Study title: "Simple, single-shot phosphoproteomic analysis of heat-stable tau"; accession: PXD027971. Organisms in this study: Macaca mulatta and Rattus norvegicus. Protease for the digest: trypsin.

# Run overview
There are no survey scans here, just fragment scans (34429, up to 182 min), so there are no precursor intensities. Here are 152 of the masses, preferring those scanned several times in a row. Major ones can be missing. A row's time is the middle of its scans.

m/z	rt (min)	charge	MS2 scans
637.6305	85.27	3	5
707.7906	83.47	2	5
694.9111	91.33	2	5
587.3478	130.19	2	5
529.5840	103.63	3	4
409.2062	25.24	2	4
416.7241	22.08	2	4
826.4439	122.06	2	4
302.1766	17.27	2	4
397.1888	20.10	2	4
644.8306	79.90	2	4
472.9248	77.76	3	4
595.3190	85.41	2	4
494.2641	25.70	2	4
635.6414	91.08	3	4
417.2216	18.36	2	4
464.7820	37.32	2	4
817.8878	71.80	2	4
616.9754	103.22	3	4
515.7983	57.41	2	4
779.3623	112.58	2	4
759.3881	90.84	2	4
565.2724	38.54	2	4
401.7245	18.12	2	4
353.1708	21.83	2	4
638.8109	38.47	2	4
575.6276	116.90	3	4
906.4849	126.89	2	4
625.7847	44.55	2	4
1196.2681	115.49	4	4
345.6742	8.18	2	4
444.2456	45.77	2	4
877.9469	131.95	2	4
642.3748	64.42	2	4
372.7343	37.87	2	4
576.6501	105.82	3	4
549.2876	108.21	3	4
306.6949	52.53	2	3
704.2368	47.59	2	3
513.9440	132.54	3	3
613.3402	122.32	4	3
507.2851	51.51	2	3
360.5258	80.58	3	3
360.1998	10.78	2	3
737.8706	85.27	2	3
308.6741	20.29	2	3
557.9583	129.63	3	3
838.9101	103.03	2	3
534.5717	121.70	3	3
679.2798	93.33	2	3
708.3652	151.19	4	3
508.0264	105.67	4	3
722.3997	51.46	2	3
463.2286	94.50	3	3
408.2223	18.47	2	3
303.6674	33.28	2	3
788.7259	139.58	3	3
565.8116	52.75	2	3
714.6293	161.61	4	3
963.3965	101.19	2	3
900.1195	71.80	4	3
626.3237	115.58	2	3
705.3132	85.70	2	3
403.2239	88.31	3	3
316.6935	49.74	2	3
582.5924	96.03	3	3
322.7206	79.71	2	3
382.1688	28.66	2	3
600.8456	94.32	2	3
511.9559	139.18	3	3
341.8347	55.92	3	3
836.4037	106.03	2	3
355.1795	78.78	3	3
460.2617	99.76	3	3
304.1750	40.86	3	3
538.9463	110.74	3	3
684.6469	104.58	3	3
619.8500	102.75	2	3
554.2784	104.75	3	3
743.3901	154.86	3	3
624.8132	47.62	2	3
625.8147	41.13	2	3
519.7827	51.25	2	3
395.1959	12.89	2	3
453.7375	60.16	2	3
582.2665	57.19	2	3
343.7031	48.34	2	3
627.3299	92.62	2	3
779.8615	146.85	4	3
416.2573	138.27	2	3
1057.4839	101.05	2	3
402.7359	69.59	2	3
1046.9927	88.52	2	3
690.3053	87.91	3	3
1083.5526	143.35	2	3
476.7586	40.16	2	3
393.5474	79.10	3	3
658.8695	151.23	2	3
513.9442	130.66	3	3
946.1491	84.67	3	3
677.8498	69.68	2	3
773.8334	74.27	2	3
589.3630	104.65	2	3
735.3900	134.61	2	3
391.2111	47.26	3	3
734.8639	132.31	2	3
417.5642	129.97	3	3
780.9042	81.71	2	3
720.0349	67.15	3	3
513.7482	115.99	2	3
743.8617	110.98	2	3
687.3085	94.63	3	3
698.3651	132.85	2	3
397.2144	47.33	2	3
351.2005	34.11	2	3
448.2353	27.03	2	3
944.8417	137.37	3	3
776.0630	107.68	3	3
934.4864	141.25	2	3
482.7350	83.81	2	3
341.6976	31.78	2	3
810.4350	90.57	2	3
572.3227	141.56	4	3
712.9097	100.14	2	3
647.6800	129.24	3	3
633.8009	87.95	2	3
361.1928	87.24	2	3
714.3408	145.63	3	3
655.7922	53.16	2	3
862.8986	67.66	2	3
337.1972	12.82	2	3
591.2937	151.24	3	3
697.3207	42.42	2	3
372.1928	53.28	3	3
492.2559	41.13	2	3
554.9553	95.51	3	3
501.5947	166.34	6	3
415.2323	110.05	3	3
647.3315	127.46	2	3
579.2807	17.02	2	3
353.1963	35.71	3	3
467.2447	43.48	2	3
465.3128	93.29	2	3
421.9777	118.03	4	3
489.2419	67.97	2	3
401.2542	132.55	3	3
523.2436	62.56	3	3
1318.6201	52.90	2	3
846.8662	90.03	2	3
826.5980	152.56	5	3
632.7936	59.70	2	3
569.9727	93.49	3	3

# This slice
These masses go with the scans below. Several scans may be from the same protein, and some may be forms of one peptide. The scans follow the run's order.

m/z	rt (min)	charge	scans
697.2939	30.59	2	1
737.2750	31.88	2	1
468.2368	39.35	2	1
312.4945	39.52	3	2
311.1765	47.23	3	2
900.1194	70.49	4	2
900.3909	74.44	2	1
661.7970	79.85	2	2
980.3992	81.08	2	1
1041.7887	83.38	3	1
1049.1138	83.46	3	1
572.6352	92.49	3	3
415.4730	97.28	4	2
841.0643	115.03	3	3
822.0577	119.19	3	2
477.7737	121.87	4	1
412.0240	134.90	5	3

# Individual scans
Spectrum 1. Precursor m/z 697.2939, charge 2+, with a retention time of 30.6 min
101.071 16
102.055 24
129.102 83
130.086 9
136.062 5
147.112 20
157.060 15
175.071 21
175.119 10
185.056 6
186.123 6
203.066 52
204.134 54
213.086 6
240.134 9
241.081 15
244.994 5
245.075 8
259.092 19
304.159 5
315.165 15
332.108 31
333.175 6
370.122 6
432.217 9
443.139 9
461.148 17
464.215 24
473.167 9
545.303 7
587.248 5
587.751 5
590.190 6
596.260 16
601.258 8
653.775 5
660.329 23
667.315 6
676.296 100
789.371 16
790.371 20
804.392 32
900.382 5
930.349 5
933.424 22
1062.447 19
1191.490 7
Peak assignments: y1 +K (147.112), y2 +G (204.134), y3 +E (333.175), y4 +M (464.215), y6 +PD (676.296), y7 +K (804.392), y8 +E (933.424), y10++ +EE (596.260), y11++ +D (653.775), b2 +SD (203.066), b3 +E (332.108), b4 +E (461.148), b5 +E (590.190), y1-H2O (129.102), y1-NH3 (130.086), y2-H2O (186.123), y3-H2O (315.165), y10-H2O++ (587.248), y10-NH3++ (587.751), b2-H2O (185.056), b4-H2O (443.139), a2 (175.071), int PD (213.086), int EE-H2O (241.081), int DE (245.075), int EE (259.092), int PDME (473.167), E immonium (102.055)
Leading candidate: SDEEEKPDMEGK (confidence 99%)

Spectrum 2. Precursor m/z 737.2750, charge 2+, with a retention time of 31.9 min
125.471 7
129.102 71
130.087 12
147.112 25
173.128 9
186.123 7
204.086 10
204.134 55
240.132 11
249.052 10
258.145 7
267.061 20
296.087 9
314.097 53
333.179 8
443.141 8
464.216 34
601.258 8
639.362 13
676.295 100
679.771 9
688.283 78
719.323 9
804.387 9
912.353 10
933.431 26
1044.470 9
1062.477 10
Against scan 1, the neutral mass is about 79.96 Da heavier. Shared peaks include scan 1's y1, y2, y3, y4, y6, y7 and y8.
Peak assignments: y1 +K (147.112), y2 +G (204.134), y3 +E (333.179), y4 +M (464.216), y6 +PD (676.295), y7 +K (804.387), y8 +E (933.431), y9 +E (1062.477), y1-H2O (129.102), y1-NH3 (130.087), y2-H2O (186.123), y9-H2O (1044.470), b3-H3PO4 (314.097), b4-H3PO4 (443.141), b8-H3PO4 (912.353), p-H3PO4++ (688.283), int EK-H2O (240.132), int EK (258.145)
Leading candidate: S(ph)DEEEKPDMEGK (confidence 99%)

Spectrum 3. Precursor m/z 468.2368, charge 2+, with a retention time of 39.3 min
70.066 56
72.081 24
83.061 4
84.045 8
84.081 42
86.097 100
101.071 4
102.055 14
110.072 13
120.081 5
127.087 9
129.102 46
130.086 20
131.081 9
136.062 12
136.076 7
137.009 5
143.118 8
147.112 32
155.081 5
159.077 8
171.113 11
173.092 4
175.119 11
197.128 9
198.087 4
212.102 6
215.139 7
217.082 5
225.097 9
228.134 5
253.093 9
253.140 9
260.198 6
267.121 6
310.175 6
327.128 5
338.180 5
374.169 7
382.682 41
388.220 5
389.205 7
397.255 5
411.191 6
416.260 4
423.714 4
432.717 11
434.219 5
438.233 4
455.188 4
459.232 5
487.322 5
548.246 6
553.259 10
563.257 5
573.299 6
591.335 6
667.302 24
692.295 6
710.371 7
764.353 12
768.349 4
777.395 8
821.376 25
Peak assignments: y1 +K (147.112), y2 +L (260.198), y3 +H (397.255), y5 +GH (591.335), y7 +GE (777.395), y7++ (389.205), y8++ +S (432.717), b2 +AS (159.077), y1-H2O (129.102), y1-NH3 (130.086), y8-H2O++ (423.714), b3-H2O (198.087), b4-H2O (327.128), a2 (131.081), p-H2O++ (459.232), E-H2O immonium (84.045), K-NH3 immonium (84.081), L/I immonium (86.097), E immonium (102.055), H immonium (110.072)
Leading candidate: ASGEGHHLK (confidence 90%)
Apparently also in the isolation window: LGPNDQYK [z=2] - b2 (171.113), y2 (310.175), y3 (438.233), y4 (553.259), y5 (667.302), y6 (764.353), y7 (821.376)

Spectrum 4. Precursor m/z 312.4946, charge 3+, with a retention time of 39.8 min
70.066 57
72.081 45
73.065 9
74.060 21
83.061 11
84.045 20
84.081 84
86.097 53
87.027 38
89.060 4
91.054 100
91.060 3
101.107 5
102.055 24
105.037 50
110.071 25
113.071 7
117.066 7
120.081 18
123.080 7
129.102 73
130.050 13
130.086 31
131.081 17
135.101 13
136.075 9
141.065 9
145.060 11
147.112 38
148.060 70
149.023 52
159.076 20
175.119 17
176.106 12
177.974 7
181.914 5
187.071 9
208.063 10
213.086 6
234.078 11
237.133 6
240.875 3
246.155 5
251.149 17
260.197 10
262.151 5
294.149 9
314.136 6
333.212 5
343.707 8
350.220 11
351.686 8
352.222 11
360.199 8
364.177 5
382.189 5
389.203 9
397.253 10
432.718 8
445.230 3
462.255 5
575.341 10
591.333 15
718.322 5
Same neutral mass as scan 3, at another charge and at about the same time. The peaks in common include scan 3's b2, y1, y2, y3, y5, y7++ and y8++.
Peak assignments: y1 +K (147.112), y1++ (74.060), y2 +L (260.197), y3 +H (397.253), y5 +GH (591.333), y7++ +GE (389.203), y8++ +S (432.718), b2 +AS (159.076), y1-H2O (129.102), y1-NH3 (130.086), y6-H2O++ (351.686), b2-H2O (141.065), a2 (131.081), int GHHL (445.230), E-H2O immonium (84.045), K-NH3 immonium (84.081), L/I immonium (86.097), K immonium (101.107), E immonium (102.055), H immonium (110.071)
Leading candidate: ASGEGHHLK (confidence 99%)

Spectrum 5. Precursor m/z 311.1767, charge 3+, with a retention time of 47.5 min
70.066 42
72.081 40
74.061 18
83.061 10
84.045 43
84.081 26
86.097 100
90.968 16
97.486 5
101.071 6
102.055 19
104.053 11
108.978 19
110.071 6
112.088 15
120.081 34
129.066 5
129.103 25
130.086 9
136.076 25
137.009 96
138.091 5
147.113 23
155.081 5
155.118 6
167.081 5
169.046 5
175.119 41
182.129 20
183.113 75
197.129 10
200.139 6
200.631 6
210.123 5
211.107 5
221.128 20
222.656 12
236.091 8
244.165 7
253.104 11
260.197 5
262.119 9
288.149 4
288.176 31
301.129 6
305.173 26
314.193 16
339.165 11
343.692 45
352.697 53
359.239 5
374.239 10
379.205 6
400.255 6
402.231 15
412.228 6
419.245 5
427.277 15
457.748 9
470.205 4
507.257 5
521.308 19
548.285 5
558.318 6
Peak assignments: y1 +R (175.119), y3++ +IR (222.656), y4++ +M (288.176), y5++ +E (352.697), y6++ +V (402.231), b6++ (379.205), y2-NH3 (314.193), y3-NH3 (427.277), y4-NH3 (558.318), y5-H2O++ (343.692), b2-H2O (210.123), b2-NH3 (211.107), b3-H2O (339.165), b4-H2O (470.205), a1 (101.071), a2 (200.139), p-H2O+++ (305.173), V immonium (72.081), E-H2O immonium (84.045), L/I immonium (86.097), E immonium (102.055), M immonium (104.053), R-NH3 immonium (112.088)
Leading candidate: QVEMIRR (confidence 99%)

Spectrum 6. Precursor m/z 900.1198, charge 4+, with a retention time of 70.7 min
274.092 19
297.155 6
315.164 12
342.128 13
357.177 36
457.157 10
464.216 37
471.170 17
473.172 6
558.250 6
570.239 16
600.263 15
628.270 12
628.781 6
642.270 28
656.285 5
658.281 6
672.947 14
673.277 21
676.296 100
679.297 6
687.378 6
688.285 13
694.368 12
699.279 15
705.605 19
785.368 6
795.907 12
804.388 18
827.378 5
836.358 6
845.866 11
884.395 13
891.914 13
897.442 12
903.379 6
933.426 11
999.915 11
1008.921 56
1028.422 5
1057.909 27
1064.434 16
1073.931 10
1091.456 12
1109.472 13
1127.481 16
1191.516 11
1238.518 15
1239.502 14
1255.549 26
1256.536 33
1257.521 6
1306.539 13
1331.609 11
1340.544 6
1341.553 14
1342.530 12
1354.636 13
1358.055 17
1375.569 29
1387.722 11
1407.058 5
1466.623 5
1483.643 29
Compared with scan 2, the neutral mass is about 2123.91 Da heavier. Shared peaks include scan 2's y4, y6, y7 and y8.
Peak assignments: y4 (464.216), y6 +PD (676.296), y7 +K (804.388), y8 +E (933.426), y10 +EE (1191.516), y11 +D (1306.539), y18++ (1057.909), y18+++ (705.605), y24++ (1407.058), b3 +NLE (357.177), b5 +NE (600.263), b7 +GK (785.368), b11 (1255.549), b11++ (628.270), b12 +V (1354.636), b13 +E (1483.643), y3-H2O (315.164), y6-H2O (658.281), y12-H3PO4 (1375.569), y12-H3PO4++ (688.285), y18-H3PO4++ (1008.921), y24-H3PO4++ (1358.055), b10-NH3 (1109.472), b11-NH3 (1238.518), b13-NH3 (1466.623), int PED (342.128), int EPDD (457.157), int PEDE (471.170), int PDME (473.172), int PEDEV (570.239), int PDDEGK (642.270), int PEDEVE (699.279)
Leading candidate: NLENEGKPEDEVEPDDEGKS(ph)DEEEKPDMEGK (confidence 90%)

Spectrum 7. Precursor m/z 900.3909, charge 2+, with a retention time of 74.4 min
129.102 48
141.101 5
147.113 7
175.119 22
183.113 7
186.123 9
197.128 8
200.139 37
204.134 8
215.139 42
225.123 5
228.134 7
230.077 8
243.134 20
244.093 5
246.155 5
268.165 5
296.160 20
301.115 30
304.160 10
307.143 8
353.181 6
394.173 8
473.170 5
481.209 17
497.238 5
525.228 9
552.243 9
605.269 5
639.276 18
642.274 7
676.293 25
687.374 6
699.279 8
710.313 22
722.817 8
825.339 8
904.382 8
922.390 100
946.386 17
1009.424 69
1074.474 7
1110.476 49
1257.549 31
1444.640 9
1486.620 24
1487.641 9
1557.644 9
Peak assignments: y1 +K (147.113), y2 +G (204.134), y3 +C (307.143), y4 +S (394.173), y5 +S (481.209), y6 +A (552.243), y7 +S (639.276), y8 +A (710.313), y9 +D (825.339), y10 +P (922.390), y11 +S (1009.424), y12 +T (1110.476), y13 +F (1257.549), y16 +GGD (1486.620), y17 +A (1557.644), b2 +EL (243.134), y1-H2O (129.102), y2-H2O (186.123), y10-H2O (904.382), b2-H2O (225.123), b3-H2O (296.160), b4-H2O (353.181), b6-H2O (525.228), a2 (215.139), int GGD (230.077), int AGGD (301.115)
Leading candidate: ELAGGDFTSPDASASSCGK (confidence 99%)

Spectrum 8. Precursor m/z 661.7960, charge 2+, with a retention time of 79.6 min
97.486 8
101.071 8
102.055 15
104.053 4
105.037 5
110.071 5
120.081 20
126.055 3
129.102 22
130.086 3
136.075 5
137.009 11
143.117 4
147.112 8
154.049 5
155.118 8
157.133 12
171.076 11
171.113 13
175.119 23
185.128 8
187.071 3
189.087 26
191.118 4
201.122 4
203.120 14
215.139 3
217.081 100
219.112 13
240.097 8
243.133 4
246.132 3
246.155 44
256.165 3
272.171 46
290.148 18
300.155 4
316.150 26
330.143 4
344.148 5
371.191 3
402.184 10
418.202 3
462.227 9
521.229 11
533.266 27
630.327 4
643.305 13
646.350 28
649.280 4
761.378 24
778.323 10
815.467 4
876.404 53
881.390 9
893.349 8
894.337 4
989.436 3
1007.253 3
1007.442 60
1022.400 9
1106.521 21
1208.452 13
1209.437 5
Peak assignments: y1 +R (175.119), y2 +A (246.155), y4 +TD (462.227), y5 +A (533.266), y6 +L (646.350), y7 +D (761.378), y8 +D (876.404), y9 +M (1007.442), y10 +V (1106.521), b2 +SE (217.081), b3 +V (316.150), y9-H2O (989.436), a2 (189.087), int LA-CO (157.133), int LA (185.128), int DA (187.071), int DLA (300.155), E immonium (102.055), M immonium (104.053)
Leading candidate: SEVMDDLATDAR (confidence 99%)

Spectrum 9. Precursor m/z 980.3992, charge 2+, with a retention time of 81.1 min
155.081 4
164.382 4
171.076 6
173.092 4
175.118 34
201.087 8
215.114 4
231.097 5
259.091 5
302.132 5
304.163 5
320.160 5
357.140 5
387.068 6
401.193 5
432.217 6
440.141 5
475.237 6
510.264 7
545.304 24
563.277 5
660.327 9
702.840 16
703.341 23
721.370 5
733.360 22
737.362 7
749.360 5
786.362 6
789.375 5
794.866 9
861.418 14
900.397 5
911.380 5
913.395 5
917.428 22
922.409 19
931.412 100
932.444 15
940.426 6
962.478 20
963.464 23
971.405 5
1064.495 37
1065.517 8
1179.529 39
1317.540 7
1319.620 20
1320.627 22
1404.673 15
Peak assignments: y1 +R (175.118), y2 +E (304.163), y3 +Q (432.217), y4 +L (545.304), y5 +D (660.327), y6 +E (789.375), y7 +Q (917.428), y8 +F (1064.495), y9 +D (1179.529), y11 +PK (1404.673), y11++ (702.840), y7-NH3 (900.397), y12-H3PO4++ (737.362), y13-H3PO4++ (794.866), b8-NH3++ (440.141), b12-H3PO4 (1317.540), p-H3PO4++ (931.412), p-H2O++ (971.405), y11++ 13C (703.341)
Leading candidate: GTDDS(ph)PKDFQEDLQER (confidence 99%)

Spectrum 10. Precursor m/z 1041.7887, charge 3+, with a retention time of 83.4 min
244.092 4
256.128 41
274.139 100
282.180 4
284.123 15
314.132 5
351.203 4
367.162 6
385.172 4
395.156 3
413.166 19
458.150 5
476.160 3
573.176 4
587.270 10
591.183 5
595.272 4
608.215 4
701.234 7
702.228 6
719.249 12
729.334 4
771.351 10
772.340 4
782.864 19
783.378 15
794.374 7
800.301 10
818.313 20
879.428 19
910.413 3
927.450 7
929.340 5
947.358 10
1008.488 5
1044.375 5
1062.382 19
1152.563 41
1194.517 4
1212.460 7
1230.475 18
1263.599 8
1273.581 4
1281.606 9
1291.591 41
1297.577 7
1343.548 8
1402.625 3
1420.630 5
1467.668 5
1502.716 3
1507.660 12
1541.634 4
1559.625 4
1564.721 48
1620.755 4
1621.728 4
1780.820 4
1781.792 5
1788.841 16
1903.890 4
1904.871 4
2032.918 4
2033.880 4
Peak assignments: y3 +PGT (274.139), y6 +PSE (587.270), y8 +PS (771.351), y9 +R (927.450), y11 +PQ (1152.563), y12 +E (1281.606), y14 +GE (1467.668), y15 +P (1564.721), y15++ (782.864), b5 (476.160), b6 +D (591.183), b7 +Q (719.249), b8 +V (818.313), b9 +E (947.358), b10 +D (1062.382), b12 +PA (1230.475), b13 +L (1343.548), b15 +SE (1559.625), y3-H2O (256.128), y4-H2O (385.172), y12-H2O (1263.599), b5-H2O (458.150), b6-H2O (573.176), b7-H2O (701.234), b8-H2O (800.301), b9-H2O (929.340), b10-H2O (1044.375), b12-H2O (1212.460), b15-H2O (1541.634), int DQ (244.092), int PAL (282.180), int DPA (284.123), int SEP (314.132), int EDPA (413.166), int PSPSEP (595.272)
Leading candidate: DGSSEDQVEDPALSEPGEEPQRPSPSEPGT (confidence 99%)

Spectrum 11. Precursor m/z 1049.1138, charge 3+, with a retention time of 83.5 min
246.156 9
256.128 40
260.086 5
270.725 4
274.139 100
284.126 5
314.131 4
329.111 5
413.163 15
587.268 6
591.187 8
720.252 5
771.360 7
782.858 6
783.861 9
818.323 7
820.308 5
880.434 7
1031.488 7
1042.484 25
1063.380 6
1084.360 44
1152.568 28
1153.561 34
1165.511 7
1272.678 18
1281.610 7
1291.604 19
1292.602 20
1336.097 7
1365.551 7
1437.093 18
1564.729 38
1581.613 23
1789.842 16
Peak assignments: y3 +PGT (274.139), y6 +PSE (587.268), y8 +PS (771.360), y11 +PQR (1152.568), y12 +E (1281.610), y15 +PGE (1564.729), y15++ (782.858), y20++ (1031.488), b3 +DGS (260.086), b6 +SED (591.187), b8 +QV (818.323), b10 +E(na)D (1084.360), b13 +PAL (1365.551), b15 +SE (1581.613), y3-H2O (256.128), b4-H2O (329.111), int DPA (284.126), int EPGE (413.163)
Leading candidate: DGSSEDQVEDPALSEPGEEPQRPSPSEPGT with a sodium ion in place of a proton (+21.982 Da); the site is not settled (confidence 40%)

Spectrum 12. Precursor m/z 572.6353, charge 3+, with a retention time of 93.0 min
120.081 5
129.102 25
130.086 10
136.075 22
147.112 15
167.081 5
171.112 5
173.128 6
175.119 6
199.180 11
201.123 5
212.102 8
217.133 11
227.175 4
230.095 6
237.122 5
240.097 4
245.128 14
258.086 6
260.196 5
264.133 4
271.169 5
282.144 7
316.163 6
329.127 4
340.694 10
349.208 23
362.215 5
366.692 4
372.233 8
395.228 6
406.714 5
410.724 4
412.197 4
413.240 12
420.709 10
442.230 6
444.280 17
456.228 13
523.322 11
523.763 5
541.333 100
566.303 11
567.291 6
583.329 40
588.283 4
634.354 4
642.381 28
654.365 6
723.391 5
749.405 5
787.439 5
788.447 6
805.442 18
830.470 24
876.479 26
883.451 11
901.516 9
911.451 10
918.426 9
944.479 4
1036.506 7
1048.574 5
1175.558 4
Peak assignments: y1 +K (147.112), y2 +L (260.196), y4 +PS (444.280), y5 +P (541.333), y5++ (271.169), y6 +T (642.381), y7 +Y (805.442), y8 +A (876.479), y9 +C(cam) (1036.506), b3 +SKR (372.233), b5 +PN (583.329), b6++ +P (340.694), b7++ +C(cam) (420.709), b8 +A (911.451), b8++ (456.228), b10 +YT (1175.558), b10++ (588.283), y1-H2O (129.102), y1-NH3 (130.086), y5-H2O (523.322), y7-H2O (787.439), b5-NH3 (566.303), b7-NH3++ (412.197), a8 (883.451), int SL-CO (173.128), int SL (201.123), int PN (212.102), int PPS-H2O (264.133), int PPS (282.144), int PC(cam)A (329.127), int PPSL (395.228), Y immonium (136.075)
Leading candidate: SKRPNPC(cam)AYTPPSLK (confidence 99%)

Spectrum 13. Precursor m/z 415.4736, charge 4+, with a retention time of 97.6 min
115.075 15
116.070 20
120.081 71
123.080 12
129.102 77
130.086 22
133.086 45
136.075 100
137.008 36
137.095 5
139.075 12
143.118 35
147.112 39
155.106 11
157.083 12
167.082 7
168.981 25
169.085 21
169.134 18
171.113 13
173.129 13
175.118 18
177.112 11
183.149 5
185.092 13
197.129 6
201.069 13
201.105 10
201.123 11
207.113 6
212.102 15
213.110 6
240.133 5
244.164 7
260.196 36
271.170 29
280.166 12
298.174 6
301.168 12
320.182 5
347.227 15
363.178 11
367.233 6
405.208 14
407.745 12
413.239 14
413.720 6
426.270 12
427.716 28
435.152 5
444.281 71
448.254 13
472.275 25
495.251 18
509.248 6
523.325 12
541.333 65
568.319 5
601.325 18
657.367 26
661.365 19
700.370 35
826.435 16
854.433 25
Against scan 12, this peptide measures about 57.02 Da lighter. The peaks in common include scan 12's y1, y2, y4, y5 and y5++. Moved by the same mass, divided by the ion's charge: that scan's b8 to 854.433, b8++ to 427.716.
Peak assignments: y1 +K (147.112), y2 +L (260.196), y3 +S (347.227), y4 +P (444.281), y5 +P (541.333), y5++ (271.170), b8 (854.433), b8++ (427.716), b9++ +Y (509.248), y1-H2O (129.102), y1-NH3 (130.086), y4-H2O (426.270), y5-H2O (523.325), a8 (826.435), int PSL-H2O (280.166), int PSL (298.174), Y immonium (136.075)
Leading candidate: SKRPNPCAYTPPSLK (confidence 99%)

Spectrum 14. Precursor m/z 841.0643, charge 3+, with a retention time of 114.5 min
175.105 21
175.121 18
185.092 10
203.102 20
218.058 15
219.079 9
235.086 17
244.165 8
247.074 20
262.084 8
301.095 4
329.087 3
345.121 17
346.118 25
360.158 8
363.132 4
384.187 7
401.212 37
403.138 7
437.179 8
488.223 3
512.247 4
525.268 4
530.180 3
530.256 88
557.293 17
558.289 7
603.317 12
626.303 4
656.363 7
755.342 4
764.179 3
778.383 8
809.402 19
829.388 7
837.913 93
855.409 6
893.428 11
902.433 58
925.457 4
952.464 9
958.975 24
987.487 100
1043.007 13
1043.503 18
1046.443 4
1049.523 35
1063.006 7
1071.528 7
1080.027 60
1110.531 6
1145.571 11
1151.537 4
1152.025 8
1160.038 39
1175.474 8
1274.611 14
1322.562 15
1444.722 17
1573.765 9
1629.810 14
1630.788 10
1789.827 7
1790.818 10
Peak assignments: y1 +R (175.121), y3 +PE (401.212), y4 +E (530.256), y8 (952.464), y9 +P (1049.523), y9++ (525.268), y10++ +R (603.317), y13++ +PWE (809.402), y14++ +G (837.913), y15++ +E (902.433), y16++ +L (958.975), y17++ +G (987.487), y19++ +GQ (1080.027), y20++ +C(cam) (1160.038), b2 +TT (203.102), b3 +C(cam) (363.132), y3-NH3 (384.187), y4-H2O (512.247), y15-H2O++ (893.428), y18-NH3++ (1043.007), y20-NH3++ (1151.537), b2-H2O (185.092), b3-H2O (345.121), a2 (175.105), int C(cam)G (218.058), int TC(cam) (262.084), int C(cam)GQ (346.118), int C(cam)GQG (403.138), y18-NH3++ 13C (1043.503)
Leading candidate: TTC(cam)GQGLEGPWERPPPLDEPER (confidence 99%)

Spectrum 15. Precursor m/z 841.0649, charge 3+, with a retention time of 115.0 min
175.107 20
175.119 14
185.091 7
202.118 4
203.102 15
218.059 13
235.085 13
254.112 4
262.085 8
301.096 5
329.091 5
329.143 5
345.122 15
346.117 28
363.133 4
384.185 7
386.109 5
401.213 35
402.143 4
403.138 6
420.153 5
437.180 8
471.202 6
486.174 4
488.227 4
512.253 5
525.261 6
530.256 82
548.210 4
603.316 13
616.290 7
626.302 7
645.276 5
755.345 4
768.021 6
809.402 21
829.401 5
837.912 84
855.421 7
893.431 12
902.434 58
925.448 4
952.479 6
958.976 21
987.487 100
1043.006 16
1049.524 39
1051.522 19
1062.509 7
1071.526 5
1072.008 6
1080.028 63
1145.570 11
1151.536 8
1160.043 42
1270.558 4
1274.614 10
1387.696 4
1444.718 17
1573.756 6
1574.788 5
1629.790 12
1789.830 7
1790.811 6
Same precursor as scan 14. Shared peaks include that scan's y10++, y13++, y14++, y15++, y16++, y17++, y19++ and y20++.
Peak assignments: y1 +R (175.119), y3 +PE (401.213), y4 +E (530.256), y5 +D (645.276), y7 +PL (855.421), y8 +P (952.479), y9 +P (1049.524), y9++ (525.261), y10++ +R (603.316), y13++ +PWE (809.402), y14++ +G (837.912), y15++ +E (902.434), y16++ +L (958.976), y17++ +G (987.487), y18++ +Q (1051.522), y19++ +G (1080.028), y20++ +C(cam) (1160.043), b2 +TT (203.102), b3 +C(cam) (363.133), b4 +G (420.153), b5 +Q (548.210), y3-NH3 (384.185), y14-NH3++ (829.401), y15-H2O++ (893.431), y18-NH3++ (1043.006), y20-NH3++ (1151.536), b2-H2O (185.091), b3-H2O (345.122), b4-H2O (402.143), a2 (175.107), int C(cam)G (218.059), int TC(cam) (262.085), int C(cam)GQ (346.117), int C(cam)GQG (403.138)
Leading candidate: TTC(cam)GQGLEGPWERPPPLDEPER (confidence 99%)

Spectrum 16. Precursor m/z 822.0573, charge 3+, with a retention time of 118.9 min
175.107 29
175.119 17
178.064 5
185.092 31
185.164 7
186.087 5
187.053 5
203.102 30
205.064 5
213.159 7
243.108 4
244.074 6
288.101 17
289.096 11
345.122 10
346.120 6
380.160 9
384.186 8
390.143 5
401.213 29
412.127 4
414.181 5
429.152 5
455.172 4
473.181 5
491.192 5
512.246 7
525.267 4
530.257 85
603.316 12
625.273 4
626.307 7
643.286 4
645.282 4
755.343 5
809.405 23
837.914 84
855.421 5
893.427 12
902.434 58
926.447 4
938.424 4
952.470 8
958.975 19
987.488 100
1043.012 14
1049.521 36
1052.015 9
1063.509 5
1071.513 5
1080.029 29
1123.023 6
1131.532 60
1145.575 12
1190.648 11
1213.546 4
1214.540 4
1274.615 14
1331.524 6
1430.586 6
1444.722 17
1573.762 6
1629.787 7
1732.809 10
Compared with scan 14, this peptide measures about 57.02 Da lighter. Recurring here: scan 14's y9++, y10++, y13++, y14++, y15++, y16++, y17++ and y19++. Moved by the same mass, divided by the ion's charge: that scan's y20++ to 1131.532.
Peak assignments: y1 +R (175.119), y3 +PE (401.213), y4 +E (530.257), y5 +D (645.282), y7 +PL (855.421), y8 +P (952.470), y9 +P (1049.521), y9++ (525.267), y10++ +R (603.316), y13++ +PWE (809.405), y14++ +G (837.914), y15++ +E (902.434), y16++ +L (958.975), y17++ +G (987.488), y19++ +GQ (1080.029), y20++ +C (1131.532), b2 +TT (203.102), b5 +CGQ (491.192), y3-NH3 (384.186), y4-H2O (512.246), y15-H2O++ (893.427), y18-NH3++ (1043.012), y19-NH3++ (1071.513), y20-NH3++ (1123.023), b2-H2O (185.092), b3-H2O (288.101), b4-H2O (345.122), b5-H2O (473.181), b7-H2O (643.286), a2 (175.107), int GQ (186.087), int TC-H2O (187.053), int TC (205.064), int GQG (243.108), int CGQ (289.096), int CGQG (346.120), int TCGQ (390.143)
Leading candidate: TTCGQGLEGPWERPPPLDEPER (confidence 99%)

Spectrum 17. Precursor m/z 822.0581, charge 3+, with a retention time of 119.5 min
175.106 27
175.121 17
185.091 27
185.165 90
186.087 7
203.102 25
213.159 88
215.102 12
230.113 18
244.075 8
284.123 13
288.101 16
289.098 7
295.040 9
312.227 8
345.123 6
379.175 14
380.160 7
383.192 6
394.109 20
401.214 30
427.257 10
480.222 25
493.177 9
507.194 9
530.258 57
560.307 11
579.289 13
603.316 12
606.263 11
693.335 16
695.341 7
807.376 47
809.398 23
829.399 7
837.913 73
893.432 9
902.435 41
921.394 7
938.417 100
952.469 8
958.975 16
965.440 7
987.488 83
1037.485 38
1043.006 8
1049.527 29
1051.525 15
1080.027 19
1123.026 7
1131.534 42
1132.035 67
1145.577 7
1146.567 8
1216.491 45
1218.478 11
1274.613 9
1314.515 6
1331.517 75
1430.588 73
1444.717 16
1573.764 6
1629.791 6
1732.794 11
Same precursor as scan 16. Shared peaks include that scan's y10++, y13++, y14++, y15++, y16++, y17++, y19++ and y20++.
Peak assignments: y1 +R (175.121), y3 +PE (401.214), y4 +E (530.258), y8 (952.469), y9 +P (1049.527), y10++ +R (603.316), y13++ +PWE (809.398), y14++ +G (837.913), y15++ +E (902.435), y16++ +L (958.975), y17++ +G (987.488), y18++ +Q (1051.525), y19++ +G (1080.027), y20++ +C (1131.534), b2 +TT (203.102), y14-NH3++ (829.399), y15-H2O++ (893.432), y18-NH3++ (1043.006), y20-NH3++ (1123.026), b2-H2O (185.091), b3-H2O (288.101), b4-H2O (345.123), a2 (175.106), int EGP (284.123), int CGQ (289.098), y20++ 13C (1132.035)
Leading candidate: TTCGQGLEGPWERPPPLDEPER (confidence 99%)

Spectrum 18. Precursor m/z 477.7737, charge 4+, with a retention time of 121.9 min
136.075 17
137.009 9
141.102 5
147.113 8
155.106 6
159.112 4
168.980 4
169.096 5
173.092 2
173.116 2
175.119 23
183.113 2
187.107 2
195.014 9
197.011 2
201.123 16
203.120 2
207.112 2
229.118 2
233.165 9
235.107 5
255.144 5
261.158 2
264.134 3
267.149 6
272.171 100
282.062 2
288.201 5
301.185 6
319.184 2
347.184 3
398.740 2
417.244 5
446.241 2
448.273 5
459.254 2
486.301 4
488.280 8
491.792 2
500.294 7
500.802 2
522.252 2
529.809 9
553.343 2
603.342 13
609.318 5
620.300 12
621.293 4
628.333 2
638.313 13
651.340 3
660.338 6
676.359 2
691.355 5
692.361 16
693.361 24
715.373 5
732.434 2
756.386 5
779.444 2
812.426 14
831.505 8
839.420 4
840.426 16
Peak assignments: y1 +R (175.119), y2 +P (272.171), y5 +QLD (628.333), y6 +S (715.373), y7 +P (812.426), b6 (732.434), b7 +V (831.505), b9++ +PA (500.294), y2-NH3 (255.144), y8-H2O++ (446.241), b9-NH3++ (491.792), int PPSQLD (638.313)
Leading candidate: KKIQFSVPAPPSQLDPR (confidence 99%)

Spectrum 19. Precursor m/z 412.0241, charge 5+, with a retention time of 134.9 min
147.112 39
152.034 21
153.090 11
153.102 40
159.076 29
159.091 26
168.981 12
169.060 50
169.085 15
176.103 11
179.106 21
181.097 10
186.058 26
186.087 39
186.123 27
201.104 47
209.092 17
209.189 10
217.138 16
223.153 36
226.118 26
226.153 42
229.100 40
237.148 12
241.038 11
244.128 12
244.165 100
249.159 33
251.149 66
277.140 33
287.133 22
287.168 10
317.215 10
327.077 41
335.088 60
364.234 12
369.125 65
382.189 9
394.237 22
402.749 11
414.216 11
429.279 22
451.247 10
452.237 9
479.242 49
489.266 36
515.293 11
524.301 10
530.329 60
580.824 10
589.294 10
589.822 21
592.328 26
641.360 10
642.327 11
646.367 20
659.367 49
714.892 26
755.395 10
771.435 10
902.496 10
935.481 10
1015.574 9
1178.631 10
Peak assignments: y1 +K (147.112), y2 +P (244.165), y4 +GK (429.279), y5 +T (530.329), y6 +E (659.367), y7++ +K (394.237), y8 +D (902.496), y9 +L (1015.574), y10 +Y (1178.631), y10++ (589.822), y11++ +I (646.367), y12++ +H (714.892), y13++ +I (771.435), b2 +TG (159.076), b3 +Q (287.133), y2-H2O (226.153), y6-H2O (641.360), y10-H2O++ (580.824), int TGK (287.168), int IHI (364.234), int MIH (382.189), int PMIH (479.242), int PMIHI (592.328)
Leading candidate: TGQPMIHIYLDKETGKPK (confidence 99%)

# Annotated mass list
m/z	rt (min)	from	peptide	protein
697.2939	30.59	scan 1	SDEEEKPDMEGK	TCEAL6
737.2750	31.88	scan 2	S(ph)DEEEKPDMEGK	TCEAL6
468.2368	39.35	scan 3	ASGEGHHLK	PPP1R1B
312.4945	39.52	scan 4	ASGEGHHLK	PPP1R1B
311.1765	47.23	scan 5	QVEMIRR	PPP1R1B
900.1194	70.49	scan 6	NLENEGKPEDEVEPDDEGKS(ph)DEEEKPDMEGK	TCEAL6
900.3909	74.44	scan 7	ELAGGDFTSPDASASSCGK	PPP1R9A
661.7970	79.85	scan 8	SEVMDDLATDAR	GFER
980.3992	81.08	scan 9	GTDDS(ph)PKDFQEDLQER	TCEAL6
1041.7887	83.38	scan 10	DGSSEDQVEDPALSEPGEEPQRPSPSEPGT	PPP1R1B
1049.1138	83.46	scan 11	DGSSEDQVEDPALSEPGEEPQRPSPSEPGT with a sodium ion in place of a proton (+21.982 Da); the site is not settled (only a guess)	PPP1R1B, if the peptide is right
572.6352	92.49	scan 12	SKRPNPC(cam)AYTPPSLK	PPP1R1B
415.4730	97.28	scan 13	SKRPNPCAYTPPSLK	PPP1R1B
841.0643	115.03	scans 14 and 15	TTC(cam)GQGLEGPWERPPPLDEPER	PPP1R1B
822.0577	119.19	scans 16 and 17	TTCGQGLEGPWERPPPLDEPER	PPP1R1B
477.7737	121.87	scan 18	KKIQFSVPAPPSQLDPR	PPP1R1B
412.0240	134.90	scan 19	TGQPMIHIYLDKETGKPK	EWSR1

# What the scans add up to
- Scans 1, 2, 6 and 9: 3 peptides of Transcription elongation factor A like 6 (TCEAL6, F6V1R2). These scans cover residues 11-41 and 117-132 of its 200 residues.
- Scans 3, 4, 5, 10, 12, 13, 14, 15, 16, 17 and 18: 6 peptides of Protein phosphatase 1 regulatory subunit 1B (PPP1R1B, F7CTZ0). These scans cover residues 7-30, 57-80 and 174-225 of its 225 residues. Scan 11 may belong here too.